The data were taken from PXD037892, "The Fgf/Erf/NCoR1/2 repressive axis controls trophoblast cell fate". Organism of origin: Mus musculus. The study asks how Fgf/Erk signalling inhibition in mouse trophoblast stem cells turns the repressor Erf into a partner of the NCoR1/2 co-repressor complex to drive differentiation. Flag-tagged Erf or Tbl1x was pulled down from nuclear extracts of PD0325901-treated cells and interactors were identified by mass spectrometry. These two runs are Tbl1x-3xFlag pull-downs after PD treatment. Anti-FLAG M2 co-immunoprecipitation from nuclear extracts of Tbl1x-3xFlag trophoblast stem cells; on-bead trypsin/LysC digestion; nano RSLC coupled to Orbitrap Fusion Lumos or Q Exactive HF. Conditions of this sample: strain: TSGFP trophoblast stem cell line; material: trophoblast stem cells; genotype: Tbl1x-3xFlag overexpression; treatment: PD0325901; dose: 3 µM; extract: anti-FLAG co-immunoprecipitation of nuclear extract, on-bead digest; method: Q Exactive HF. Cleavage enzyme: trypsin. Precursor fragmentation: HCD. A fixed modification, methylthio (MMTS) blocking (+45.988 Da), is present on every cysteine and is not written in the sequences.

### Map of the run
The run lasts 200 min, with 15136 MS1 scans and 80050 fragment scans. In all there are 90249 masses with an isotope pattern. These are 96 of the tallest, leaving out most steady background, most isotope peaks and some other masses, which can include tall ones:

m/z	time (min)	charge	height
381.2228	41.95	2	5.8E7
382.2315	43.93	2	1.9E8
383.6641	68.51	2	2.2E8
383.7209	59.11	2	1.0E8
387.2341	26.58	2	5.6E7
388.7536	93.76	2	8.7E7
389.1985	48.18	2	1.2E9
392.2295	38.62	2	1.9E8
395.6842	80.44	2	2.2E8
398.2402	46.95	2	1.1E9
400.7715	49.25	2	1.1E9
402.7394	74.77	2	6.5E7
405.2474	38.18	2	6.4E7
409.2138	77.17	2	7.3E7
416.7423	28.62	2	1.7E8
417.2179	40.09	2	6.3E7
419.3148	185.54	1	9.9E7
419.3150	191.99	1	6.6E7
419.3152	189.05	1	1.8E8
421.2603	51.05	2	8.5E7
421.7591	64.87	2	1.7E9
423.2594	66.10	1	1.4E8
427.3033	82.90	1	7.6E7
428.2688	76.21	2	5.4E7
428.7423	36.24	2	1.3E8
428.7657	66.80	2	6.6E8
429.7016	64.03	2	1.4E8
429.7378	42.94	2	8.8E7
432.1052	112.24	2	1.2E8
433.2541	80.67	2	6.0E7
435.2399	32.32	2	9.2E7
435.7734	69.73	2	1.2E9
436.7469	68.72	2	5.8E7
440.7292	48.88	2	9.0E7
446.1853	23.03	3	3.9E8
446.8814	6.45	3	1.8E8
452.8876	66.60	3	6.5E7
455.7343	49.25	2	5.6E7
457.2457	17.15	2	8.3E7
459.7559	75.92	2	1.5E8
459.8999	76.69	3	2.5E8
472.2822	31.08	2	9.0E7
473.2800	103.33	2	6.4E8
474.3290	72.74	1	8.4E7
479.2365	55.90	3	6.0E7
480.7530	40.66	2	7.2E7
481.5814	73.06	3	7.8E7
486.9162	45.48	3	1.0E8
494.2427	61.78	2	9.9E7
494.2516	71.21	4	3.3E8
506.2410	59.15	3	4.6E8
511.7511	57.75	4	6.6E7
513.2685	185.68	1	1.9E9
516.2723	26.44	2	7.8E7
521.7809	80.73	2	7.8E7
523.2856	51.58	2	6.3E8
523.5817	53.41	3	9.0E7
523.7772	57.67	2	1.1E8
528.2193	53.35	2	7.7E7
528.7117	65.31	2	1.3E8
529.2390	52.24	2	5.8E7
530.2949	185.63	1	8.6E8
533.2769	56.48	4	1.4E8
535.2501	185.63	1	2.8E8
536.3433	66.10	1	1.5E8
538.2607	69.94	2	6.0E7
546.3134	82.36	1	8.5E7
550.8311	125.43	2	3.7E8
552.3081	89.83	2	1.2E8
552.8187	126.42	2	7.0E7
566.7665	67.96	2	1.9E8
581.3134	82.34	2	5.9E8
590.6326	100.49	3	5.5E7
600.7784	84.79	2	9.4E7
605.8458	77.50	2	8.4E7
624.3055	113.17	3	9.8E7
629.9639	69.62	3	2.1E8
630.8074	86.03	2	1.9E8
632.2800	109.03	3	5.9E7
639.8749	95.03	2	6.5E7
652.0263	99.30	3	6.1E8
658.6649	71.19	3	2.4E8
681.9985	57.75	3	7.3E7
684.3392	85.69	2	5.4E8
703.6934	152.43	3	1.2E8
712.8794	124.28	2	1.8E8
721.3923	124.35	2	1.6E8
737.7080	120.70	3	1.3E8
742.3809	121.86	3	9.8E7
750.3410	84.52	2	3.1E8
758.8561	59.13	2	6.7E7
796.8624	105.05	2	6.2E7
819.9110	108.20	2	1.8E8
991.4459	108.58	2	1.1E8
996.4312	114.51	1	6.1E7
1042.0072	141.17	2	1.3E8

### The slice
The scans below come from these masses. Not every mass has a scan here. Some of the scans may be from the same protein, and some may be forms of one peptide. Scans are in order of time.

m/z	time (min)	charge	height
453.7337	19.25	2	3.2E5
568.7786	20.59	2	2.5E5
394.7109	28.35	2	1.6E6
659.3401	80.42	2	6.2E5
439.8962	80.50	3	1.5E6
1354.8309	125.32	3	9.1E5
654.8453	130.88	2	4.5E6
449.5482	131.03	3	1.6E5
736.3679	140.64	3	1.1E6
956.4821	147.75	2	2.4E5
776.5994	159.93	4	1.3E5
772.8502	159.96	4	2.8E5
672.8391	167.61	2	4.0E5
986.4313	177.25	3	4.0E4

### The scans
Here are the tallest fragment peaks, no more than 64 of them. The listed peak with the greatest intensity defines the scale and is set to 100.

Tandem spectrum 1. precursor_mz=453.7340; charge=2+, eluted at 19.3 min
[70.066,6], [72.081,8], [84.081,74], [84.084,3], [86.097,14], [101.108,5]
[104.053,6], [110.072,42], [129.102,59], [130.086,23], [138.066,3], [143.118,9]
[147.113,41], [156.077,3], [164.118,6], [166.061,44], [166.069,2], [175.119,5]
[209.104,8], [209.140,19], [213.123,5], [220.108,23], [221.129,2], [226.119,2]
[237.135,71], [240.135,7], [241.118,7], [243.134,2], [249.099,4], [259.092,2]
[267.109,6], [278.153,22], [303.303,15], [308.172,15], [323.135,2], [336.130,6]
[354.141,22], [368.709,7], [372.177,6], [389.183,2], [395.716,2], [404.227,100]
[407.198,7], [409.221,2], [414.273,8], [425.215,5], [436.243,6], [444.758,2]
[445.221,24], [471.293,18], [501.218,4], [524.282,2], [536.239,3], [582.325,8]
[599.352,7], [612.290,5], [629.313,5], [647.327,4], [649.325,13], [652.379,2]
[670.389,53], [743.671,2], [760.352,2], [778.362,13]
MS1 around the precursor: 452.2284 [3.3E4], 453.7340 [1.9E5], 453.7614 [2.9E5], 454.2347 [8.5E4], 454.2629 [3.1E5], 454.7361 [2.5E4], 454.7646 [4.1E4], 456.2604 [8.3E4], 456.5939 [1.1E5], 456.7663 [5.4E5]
Interpretation: KEIEEMK (confidence 0.99)
Source protein: Probable ATP-dependent RNA helicase DDX46 (Ddx46, Q569Z5) (or a close relative)
Identified fragments: Imm-K-NH3 84.081 | Imm-L/I 86.097 | a1 101.108 | Imm-M 104.053 | y1-H2O 129.102 | y1-NH3 130.086 | y1 147.113 | b2-H2O 240.135 | b2-NH3 241.118 | y2 278.153 | internal-EIE 372.177 | y3-H2O 389.183 | y3 407.198 | prec-NH3^2 445.221 | internal-EIEE 501.218 | y4 536.239 | b5-NH3 612.290 | b5 629.313 | y5 649.325 | b6 760.352 | y6 778.362
Probable co-eluting peptide: VHAQGPGLK, charge 2, m/z 453.76; its peaks: b2 237.135 | b3 308.172 | y4 414.273 | y5 471.293 | y6 599.352 | b7 647.327 | y7 670.389

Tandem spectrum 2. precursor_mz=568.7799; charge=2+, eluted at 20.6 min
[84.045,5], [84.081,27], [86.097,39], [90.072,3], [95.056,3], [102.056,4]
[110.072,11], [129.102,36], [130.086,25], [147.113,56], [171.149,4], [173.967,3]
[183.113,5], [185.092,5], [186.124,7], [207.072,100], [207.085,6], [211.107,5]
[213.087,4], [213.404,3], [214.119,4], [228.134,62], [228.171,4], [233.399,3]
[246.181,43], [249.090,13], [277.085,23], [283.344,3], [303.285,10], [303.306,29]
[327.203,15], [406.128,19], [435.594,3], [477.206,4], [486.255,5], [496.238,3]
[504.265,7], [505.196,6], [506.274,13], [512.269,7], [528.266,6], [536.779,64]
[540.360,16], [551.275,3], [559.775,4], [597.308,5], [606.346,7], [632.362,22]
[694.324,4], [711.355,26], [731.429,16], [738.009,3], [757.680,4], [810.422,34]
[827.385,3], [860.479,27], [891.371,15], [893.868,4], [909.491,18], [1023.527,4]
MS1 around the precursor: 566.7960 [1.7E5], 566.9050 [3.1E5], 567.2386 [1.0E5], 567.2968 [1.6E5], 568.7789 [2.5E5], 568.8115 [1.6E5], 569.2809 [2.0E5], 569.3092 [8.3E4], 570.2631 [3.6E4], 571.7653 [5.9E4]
Interpretation: M[Oxidation]EEVKEEVK (confidence 0.99)
Source protein: Probable ATP-dependent RNA helicase DDX46 (Ddx46, Q569Z5)
Identified fragments: Imm-E-H2O 84.045 | Imm-K-NH3 84.081 | Imm-E 102.056 | y1-H2O 129.102 | y1-NH3 130.086 | y1 147.113 | b2-CH4SO 213.087 | y2-H2O 228.171 | y2 246.181 | a2 249.090 | b2 277.085 | b3 406.128 | y4-H2O 486.255 | y4 504.265 | b4 505.196 | prec-CH4SO^2 536.779 | prec-H2O^2 559.775 | y5 632.362 | y6 731.429 | y7 860.479 | b7 891.371

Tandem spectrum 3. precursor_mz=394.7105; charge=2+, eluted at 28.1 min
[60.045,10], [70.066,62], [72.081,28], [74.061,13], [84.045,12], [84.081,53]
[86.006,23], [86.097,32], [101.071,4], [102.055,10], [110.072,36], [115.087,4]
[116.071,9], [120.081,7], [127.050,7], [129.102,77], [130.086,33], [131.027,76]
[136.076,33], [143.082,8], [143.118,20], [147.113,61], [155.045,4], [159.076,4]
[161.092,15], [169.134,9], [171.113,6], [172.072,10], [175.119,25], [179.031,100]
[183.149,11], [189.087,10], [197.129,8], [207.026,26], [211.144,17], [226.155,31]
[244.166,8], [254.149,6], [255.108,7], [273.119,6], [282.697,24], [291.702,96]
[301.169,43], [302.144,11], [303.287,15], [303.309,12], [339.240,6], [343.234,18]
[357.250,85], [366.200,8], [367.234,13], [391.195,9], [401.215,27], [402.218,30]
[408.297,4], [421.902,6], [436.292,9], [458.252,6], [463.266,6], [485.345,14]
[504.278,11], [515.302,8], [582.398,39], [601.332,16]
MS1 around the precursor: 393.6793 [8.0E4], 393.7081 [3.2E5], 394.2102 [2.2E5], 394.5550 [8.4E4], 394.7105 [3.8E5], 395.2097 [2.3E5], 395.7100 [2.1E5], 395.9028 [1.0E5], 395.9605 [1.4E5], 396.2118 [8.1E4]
Interpretation: GCPKPIK (confidence 0.98)
Source protein: Probable ATP-dependent RNA helicase DDX46 (Ddx46, Q569Z5)
Identified fragments: Imm-P 70.066 | Imm-K-NH3 84.081 | Imm-L/I 86.097 | y1-H2O 129.102 | y1-NH3 130.086 | y1 147.113 | a2 179.031 | b2 207.026 | y5^2 291.702 | y3-H2O 339.240 | y3 357.250 | y6^2 366.200 | internal-PKPI 436.292 | y4 485.345 | y5 582.398

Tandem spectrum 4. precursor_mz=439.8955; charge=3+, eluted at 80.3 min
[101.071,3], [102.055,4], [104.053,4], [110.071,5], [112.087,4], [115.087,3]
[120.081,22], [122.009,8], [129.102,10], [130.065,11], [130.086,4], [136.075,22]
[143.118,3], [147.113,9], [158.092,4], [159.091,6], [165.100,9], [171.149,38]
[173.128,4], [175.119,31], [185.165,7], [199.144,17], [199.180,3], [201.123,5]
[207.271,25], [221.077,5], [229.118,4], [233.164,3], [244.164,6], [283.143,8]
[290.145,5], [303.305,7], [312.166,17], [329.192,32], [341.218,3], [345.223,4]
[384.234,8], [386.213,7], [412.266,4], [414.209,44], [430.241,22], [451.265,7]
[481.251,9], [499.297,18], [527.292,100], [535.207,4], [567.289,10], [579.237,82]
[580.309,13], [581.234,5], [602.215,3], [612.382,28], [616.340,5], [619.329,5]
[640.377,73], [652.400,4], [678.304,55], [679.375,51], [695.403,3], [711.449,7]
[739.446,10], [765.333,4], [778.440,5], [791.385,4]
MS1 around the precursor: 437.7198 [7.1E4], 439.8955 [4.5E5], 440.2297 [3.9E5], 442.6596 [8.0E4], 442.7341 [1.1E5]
Interpretation: RGAEIIVCTPGR (confidence 0.99)
Source protein: Probable ATP-dependent RNA helicase DDX46 (Ddx46, Q569Z5)
Identified fragments: Imm-E 102.055 | Imm-R-NH3 112.087 | y1-NH3 158.092 | y3^2 165.100 | y1 175.119 | y3-NH3 312.166 | y3 329.192 | a4 386.213 | b4 414.209 | y4 430.241 | a5 499.297 | b5 527.292 | y5 579.237 | a6 612.382 | b6 640.377 | y6 678.304 | a7 711.449 | b7 739.446 | y7 791.385

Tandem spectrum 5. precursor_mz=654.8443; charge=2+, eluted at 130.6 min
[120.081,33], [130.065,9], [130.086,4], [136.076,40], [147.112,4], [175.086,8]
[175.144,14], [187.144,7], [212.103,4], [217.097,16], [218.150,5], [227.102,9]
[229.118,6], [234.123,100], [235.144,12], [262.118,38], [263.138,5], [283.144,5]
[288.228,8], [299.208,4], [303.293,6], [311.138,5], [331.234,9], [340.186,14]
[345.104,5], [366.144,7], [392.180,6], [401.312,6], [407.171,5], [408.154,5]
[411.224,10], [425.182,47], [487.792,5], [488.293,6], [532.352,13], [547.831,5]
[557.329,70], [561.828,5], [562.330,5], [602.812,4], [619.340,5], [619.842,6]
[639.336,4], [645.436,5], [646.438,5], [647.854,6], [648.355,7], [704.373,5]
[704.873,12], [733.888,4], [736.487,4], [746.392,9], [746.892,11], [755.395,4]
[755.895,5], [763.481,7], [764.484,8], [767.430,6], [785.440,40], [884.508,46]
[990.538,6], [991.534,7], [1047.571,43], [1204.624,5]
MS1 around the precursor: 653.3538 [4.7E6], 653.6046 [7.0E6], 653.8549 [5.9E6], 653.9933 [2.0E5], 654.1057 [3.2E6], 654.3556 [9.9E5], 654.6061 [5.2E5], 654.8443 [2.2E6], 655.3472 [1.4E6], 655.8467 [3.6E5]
Interpretation: NFYVEVPELAK (confidence 0.99)
Source protein: Probable ATP-dependent RNA helicase DDX46 (Ddx46, Q569Z5)
Identified fragments: Imm-F 120.081 | y1-NH3 130.086 | Imm-Y 136.076 | y1 147.112 | y2 218.150 | internal-PE 227.102 | internal-VE 229.118 | a2 234.123 | internal-YV-CO 235.144 | b2 262.118 | internal-YV 263.138 | internal-FY-CO 283.144 | internal-FY 311.138 | y3 331.234 | internal-PEL 340.186 | internal-YVE 392.180 | b3-H2O 407.171 | b3-NH3 408.154 | internal-PELA 411.224 | b3 425.182 | y5 557.329 | y7-H2O 767.430 | y7 785.440 | y8 884.508 | y9 1047.571

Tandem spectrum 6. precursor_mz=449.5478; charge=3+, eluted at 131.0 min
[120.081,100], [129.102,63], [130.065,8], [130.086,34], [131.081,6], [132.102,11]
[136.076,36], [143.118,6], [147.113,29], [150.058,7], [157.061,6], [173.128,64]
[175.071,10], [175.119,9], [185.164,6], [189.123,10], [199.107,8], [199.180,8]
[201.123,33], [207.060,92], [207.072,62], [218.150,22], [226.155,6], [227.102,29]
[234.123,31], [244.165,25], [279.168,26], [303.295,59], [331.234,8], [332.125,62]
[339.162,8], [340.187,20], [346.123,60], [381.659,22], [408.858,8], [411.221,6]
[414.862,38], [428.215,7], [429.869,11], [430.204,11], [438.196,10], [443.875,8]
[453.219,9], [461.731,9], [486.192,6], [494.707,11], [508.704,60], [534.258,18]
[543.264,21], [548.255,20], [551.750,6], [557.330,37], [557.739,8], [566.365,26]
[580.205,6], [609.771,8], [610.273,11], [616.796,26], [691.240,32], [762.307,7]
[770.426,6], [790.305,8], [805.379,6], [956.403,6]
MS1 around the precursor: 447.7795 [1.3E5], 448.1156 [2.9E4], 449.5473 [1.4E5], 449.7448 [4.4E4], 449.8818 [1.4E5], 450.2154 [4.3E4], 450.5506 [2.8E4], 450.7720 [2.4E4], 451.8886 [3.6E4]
Compared with scan 5, the neutral mass is about 37.95 Da heavier. Shared peaks include that scan's y1, y2, y3 and y5.
Interpretation: NFYVEVPELAK with a calcium ion in place of two protons (+37.947 Da) (unlocalised) (confidence 0.90)
Source protein: Probable ATP-dependent RNA helicase DDX46 (Ddx46, Q569Z5)
Identified fragments: Imm-F 120.081 | y1-H2O 129.102 | y1-NH3 130.086 | Imm-Y 136.076 | y1 147.113 | y2-NH3 201.123 | y2 218.150 | a2 234.123 | y5^2 279.168 | y3 331.234 | internal-PEL 340.187 | internal-PELA 411.221 | prec-NH3^3 443.875 | y8-NH3^2 453.219 | y8^2 461.731 | y9-H2O^2 534.258 | y9^2 543.264 | y5 557.330 | y10^2 616.796 | b5 691.240 | b6 790.305 | y7-H2O 805.379

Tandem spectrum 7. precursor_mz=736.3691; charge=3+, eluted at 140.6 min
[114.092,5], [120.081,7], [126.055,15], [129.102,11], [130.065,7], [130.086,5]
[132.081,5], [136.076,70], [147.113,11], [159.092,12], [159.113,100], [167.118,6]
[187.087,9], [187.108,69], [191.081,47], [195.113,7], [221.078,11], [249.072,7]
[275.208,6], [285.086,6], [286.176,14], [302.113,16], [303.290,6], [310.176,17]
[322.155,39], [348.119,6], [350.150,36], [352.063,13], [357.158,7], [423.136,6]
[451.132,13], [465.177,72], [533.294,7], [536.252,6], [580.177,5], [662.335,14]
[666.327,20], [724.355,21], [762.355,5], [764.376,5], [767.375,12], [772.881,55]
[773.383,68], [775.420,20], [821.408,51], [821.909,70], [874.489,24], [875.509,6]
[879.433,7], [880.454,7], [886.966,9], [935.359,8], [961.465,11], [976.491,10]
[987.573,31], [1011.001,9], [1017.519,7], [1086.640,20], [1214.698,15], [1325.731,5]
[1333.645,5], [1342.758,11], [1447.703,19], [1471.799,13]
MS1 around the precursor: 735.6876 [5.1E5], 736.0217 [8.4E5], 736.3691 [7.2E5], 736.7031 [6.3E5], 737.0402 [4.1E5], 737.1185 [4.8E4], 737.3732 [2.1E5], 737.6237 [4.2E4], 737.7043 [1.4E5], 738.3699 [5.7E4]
Interpretation: SVVCSDVEQQVIVIEEEKK (confidence 0.99)
Source protein: Probable ATP-dependent RNA helicase DDX46 (Ddx46, Q569Z5)
Identified fragments: y1-H2O 129.102 | y1-NH3 130.086 | y1 147.113 | a2 159.113 | b2 187.108 | y2 275.208 | b3 286.176 | internal-CSD 352.063 | internal-VCSD 451.132 | y4 533.294 | y5 662.335 | y6 775.420 | y7 874.489 | y15^2 886.966 | y16^2 961.465 | y8 987.573 | y17^2 1011.001 | y9 1086.640 | y10 1214.698 | y11-NH3 1325.731 | y11 1342.758 | y12 1471.799

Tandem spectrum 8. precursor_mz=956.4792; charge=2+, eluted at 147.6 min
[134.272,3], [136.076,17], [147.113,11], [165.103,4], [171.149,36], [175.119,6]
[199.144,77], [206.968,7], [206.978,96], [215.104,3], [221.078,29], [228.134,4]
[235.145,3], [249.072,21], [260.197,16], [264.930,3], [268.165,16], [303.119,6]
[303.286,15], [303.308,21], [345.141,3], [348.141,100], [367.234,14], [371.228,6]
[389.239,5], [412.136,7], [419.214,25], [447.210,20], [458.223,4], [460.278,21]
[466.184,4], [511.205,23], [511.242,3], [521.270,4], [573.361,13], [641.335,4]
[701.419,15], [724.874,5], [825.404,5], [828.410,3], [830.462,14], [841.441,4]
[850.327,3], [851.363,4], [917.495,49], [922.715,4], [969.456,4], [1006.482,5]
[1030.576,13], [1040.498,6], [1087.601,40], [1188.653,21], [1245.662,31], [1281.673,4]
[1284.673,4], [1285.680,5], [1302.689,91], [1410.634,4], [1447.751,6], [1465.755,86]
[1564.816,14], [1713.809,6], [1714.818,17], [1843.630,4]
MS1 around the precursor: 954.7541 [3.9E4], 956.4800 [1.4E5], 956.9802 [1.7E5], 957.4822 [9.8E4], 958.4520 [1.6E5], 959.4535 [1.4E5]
Interpretation: VVCVYGGTGISEQIAELK (confidence 0.99)
Source protein: Probable ATP-dependent RNA helicase DDX46 (Ddx46, Q569Z5)
Identified fragments: Imm-Y 136.076 | y1 147.113 | a2 171.149 | b2 199.144 | internal-VC-CO 221.078 | internal-VC 249.072 | y2 260.197 | internal-SEQ 345.141 | b3 348.141 | y3-H2O 371.228 | y3 389.239 | internal-CVY 412.136 | a4 419.214 | b4 447.210 | internal-ISEQ 458.223 | y4 460.278 | internal-VCVY 511.205 | y5 573.361 | y6 701.419 | y14-NH3^2 724.874 | y7 830.462 | y8 917.495 | y9 1030.576 | y10 1087.601 | y11 1188.653 | y12 1245.662 | y13-H2O 1284.673 | y13-H2O+i 1285.680 | y13 1302.689 | y14-H2O 1447.751 | y14 1465.755 | y15 1564.816 | y16 1713.809

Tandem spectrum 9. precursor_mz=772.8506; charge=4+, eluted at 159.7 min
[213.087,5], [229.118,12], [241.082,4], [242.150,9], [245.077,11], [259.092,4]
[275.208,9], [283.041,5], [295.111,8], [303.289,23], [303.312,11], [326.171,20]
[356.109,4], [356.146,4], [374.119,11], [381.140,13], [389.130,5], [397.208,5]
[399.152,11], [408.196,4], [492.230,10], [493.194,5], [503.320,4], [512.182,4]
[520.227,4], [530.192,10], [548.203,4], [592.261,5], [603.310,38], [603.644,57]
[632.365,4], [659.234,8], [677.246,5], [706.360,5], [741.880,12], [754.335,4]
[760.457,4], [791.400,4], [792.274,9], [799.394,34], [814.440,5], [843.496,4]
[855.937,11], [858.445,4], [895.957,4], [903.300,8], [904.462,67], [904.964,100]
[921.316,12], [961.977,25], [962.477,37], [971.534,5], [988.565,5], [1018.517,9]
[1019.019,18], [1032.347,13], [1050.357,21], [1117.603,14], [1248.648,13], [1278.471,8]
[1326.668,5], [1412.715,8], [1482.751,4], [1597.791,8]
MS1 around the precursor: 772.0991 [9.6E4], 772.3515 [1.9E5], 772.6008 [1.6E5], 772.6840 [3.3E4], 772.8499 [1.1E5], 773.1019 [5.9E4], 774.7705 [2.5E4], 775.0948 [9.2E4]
Interpretation: EGTEMEDEELDPLDAYMEEVKEEVKK at M+3 (confidence 0.99)
Source protein: Probable ATP-dependent RNA helicase DDX46 (Ddx46, Q569Z5)
Identified fragments: internal-DP 213.087 | internal-LD 229.118 | internal-EE-H2O 241.082 | internal-ED 245.077 | internal-EE 259.092 | y2 275.208 | internal-YM 295.111 | internal-LDP 326.171 | internal-EDE-H2O 356.109 | internal-EDE 374.119 | internal-PLDA 397.208 | b4-H2O 399.152 | y4 503.320 | b5-H2O 530.192 | b5 548.203 | y15^3 603.310 | y15^3+i 603.644 | y5 632.365 | b6-H2O 659.234 | b6 677.246 | y11^2 706.360 | y12^2 741.880 | y6 760.457 | b7 792.274 | y13^2 799.394 | y14^2 855.937 | b8-H2O 903.300 | y15^2 904.462 | y15^2+i 904.964 | b8 921.316 | y16^2 961.977 | y16^2+i 962.477 | y8-NH3 971.534 | y8 988.565 | y17^2 1018.517 | y17^2+i 1019.019 | b9-H2O 1032.347 | b9 1050.357 | y9 1117.603 | y10 1248.648 | b11 1278.471 | y12 1482.751 | y13 1597.791

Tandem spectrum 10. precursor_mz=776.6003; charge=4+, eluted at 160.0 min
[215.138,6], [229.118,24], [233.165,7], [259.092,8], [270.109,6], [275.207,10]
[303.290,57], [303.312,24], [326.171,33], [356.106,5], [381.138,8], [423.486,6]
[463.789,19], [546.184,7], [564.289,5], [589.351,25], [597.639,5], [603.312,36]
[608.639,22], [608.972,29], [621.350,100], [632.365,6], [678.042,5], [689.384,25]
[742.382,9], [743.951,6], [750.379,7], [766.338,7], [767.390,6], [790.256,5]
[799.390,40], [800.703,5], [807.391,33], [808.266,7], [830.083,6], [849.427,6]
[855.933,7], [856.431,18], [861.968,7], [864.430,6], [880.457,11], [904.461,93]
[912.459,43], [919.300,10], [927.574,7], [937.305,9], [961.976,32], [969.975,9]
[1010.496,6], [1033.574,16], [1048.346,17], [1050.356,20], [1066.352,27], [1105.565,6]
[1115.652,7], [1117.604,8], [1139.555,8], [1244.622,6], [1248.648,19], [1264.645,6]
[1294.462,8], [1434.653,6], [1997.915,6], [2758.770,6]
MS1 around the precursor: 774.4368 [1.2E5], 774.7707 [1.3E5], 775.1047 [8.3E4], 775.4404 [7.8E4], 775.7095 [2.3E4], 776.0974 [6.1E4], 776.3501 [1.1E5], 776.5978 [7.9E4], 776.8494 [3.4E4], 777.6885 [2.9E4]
Interpretation: EGTEM[Oxidation]EDEELDPLDAYMEEVKEEVKK at M+2 (confidence 0.90)
Source protein: Probable ATP-dependent RNA helicase DDX46 (Ddx46, Q569Z5)
Identified fragments: b3-H2O 270.109 | y2 275.207 | internal-LDP 326.171 | b5-H2O 546.184 | y15^3 603.312 | y5 632.365 | b7-H2O 790.256 | y13^2 799.390 | b7 808.266 | y14^2 855.933 | y14^2+i 856.431 | y15^2 904.461 | b8-H2O 919.300 | b8 937.305 | y16^2 961.976 | b9-H2O 1048.346 | b9 1066.352 | y9 1117.604 | y10 1248.648 | b11 1294.462

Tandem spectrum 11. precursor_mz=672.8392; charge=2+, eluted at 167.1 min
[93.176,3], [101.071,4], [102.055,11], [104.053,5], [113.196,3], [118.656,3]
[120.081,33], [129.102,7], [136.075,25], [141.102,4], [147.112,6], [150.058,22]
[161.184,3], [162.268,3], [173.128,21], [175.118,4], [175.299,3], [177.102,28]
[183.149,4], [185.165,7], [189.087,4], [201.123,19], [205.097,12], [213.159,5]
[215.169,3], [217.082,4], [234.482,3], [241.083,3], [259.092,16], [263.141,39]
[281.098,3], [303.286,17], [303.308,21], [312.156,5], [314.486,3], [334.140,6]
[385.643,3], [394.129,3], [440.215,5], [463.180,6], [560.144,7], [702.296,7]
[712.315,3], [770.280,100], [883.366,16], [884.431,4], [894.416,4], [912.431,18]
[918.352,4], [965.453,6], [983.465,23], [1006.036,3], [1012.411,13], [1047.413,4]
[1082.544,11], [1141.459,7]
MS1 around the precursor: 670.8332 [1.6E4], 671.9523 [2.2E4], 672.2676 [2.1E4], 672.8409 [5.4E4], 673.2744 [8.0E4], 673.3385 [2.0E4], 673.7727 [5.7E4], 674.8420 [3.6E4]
Interpretation: SLEEGEGPIAVIM (confidence 0.99)
Source protein: Probable ATP-dependent RNA helicase DDX46 (Ddx46, Q569Z5)
Identified fragments: Imm-E 102.055 | Imm-M 104.053 | y1 150.058 | a2 173.128 | b2 201.123 | y2 263.141 | b3-H2O 312.156 | b7 702.296 | a9 884.431 | b9-H2O 894.416 | b9 912.431 | b10-H2O 965.453 | b10 983.465 | b11 1082.544

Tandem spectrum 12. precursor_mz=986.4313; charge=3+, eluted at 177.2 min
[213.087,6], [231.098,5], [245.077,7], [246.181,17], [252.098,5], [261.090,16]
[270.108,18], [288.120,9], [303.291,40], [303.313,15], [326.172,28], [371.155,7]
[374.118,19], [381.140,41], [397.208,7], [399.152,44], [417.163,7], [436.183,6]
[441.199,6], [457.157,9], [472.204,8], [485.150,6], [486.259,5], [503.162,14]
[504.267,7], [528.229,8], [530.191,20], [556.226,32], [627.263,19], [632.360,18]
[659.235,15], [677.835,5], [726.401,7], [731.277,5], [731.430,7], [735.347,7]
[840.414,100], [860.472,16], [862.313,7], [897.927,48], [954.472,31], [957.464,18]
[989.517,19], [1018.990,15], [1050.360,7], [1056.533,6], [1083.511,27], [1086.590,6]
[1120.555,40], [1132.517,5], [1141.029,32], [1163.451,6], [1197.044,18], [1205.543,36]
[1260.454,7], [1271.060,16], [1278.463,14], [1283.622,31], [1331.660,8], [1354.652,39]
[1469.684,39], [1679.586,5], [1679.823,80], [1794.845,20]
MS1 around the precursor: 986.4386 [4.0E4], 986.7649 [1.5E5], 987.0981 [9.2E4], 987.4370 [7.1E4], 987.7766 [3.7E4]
Compared with scan 2, the neutral mass is about 1820.73 Da heavier. Shared peaks include scan 2's y2, y4, y5, y6 and y7.
Interpretation: EGTEMEDEELDPLDAYMEEVKEEVK (confidence 0.98)
Source protein: Probable ATP-dependent RNA helicase DDX46 (Ddx46, Q569Z5)
Identified fragments: internal-DP 213.087 | internal-TE 231.098 | internal-ED 245.077 | y2 246.181 | internal-EM 261.090 | b3-H2O 270.108 | b3 288.120 | internal-LDP 326.172 | internal-EDE 374.118 | internal-PLDA 397.208 | b4-H2O 399.152 | b4 417.163 | internal-DPLD 441.199 | y4-H2O 486.259 | internal-EDEE 503.162 | y4 504.267 | b5-H2O 530.191 | y5 632.360 | b6-H2O 659.235 | y11^2 677.835 | y6 731.430 | y12^2 735.347 | y14^2 840.414 | y7 860.472 | y15^2 897.927 | y16^2 954.472 | y8 989.517 | y17^2 1018.990 | b9 1050.360 | y18^2 1083.511 | y9 1120.555 | y19-NH3^2 1132.517 | y19^2 1141.029 | b10 1163.451 | y20-NH3^2 1197.044 | y20^2 1205.543 | b11-H2O 1260.454 | y21^2 1271.060 | b11 1278.463 | y10 1283.622 | y11 1354.652 | y12 1469.684 | y14 1679.823 | y15 1794.845

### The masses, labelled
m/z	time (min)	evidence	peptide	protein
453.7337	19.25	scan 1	KEIEEMK	Ddx46 (or a close relative)
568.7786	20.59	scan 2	M[Oxidation]EEVKEEVK	Ddx46
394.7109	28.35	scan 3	GCPKPIK	Ddx46
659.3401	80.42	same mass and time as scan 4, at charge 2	RGAEIIVCTPGR	Ddx46
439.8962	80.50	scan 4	RGAEIIVCTPGR	Ddx46
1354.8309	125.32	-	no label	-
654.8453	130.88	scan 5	NFYVEVPELAK	Ddx46
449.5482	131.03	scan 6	NFYVEVPELAK with a calcium ion in place of two protons (+37.947 Da) (unlocalised)	Ddx46
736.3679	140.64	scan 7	SVVCSDVEQQVIVIEEEKK	Ddx46
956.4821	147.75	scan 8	VVCVYGGTGISEQIAELK	Ddx46
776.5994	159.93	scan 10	EGTEM[Oxidation]EDEELDPLDAYMEEVKEEVKK at M+2	Ddx46
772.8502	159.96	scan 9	EGTEMEDEELDPLDAYMEEVKEEVKK at M+3	Ddx46
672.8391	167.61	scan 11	SLEEGEGPIAVIM	Ddx46
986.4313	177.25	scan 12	EGTEMEDEELDPLDAYMEEVKEEVK	Ddx46

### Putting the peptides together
- Scans 1, 2, 3, 4, 5, 6, 7, 8, 9, 10, 11 and 12: 10 peptides of Probable ATP-dependent RNA helicase DDX46 (Ddx46, Q569Z5). These scans cover residues 187-193, 216-241, 334-344, 366-372, 439-451, 476-505 and 587-605 of its 1032 residues. 1 of the peptides could also come from a close relative.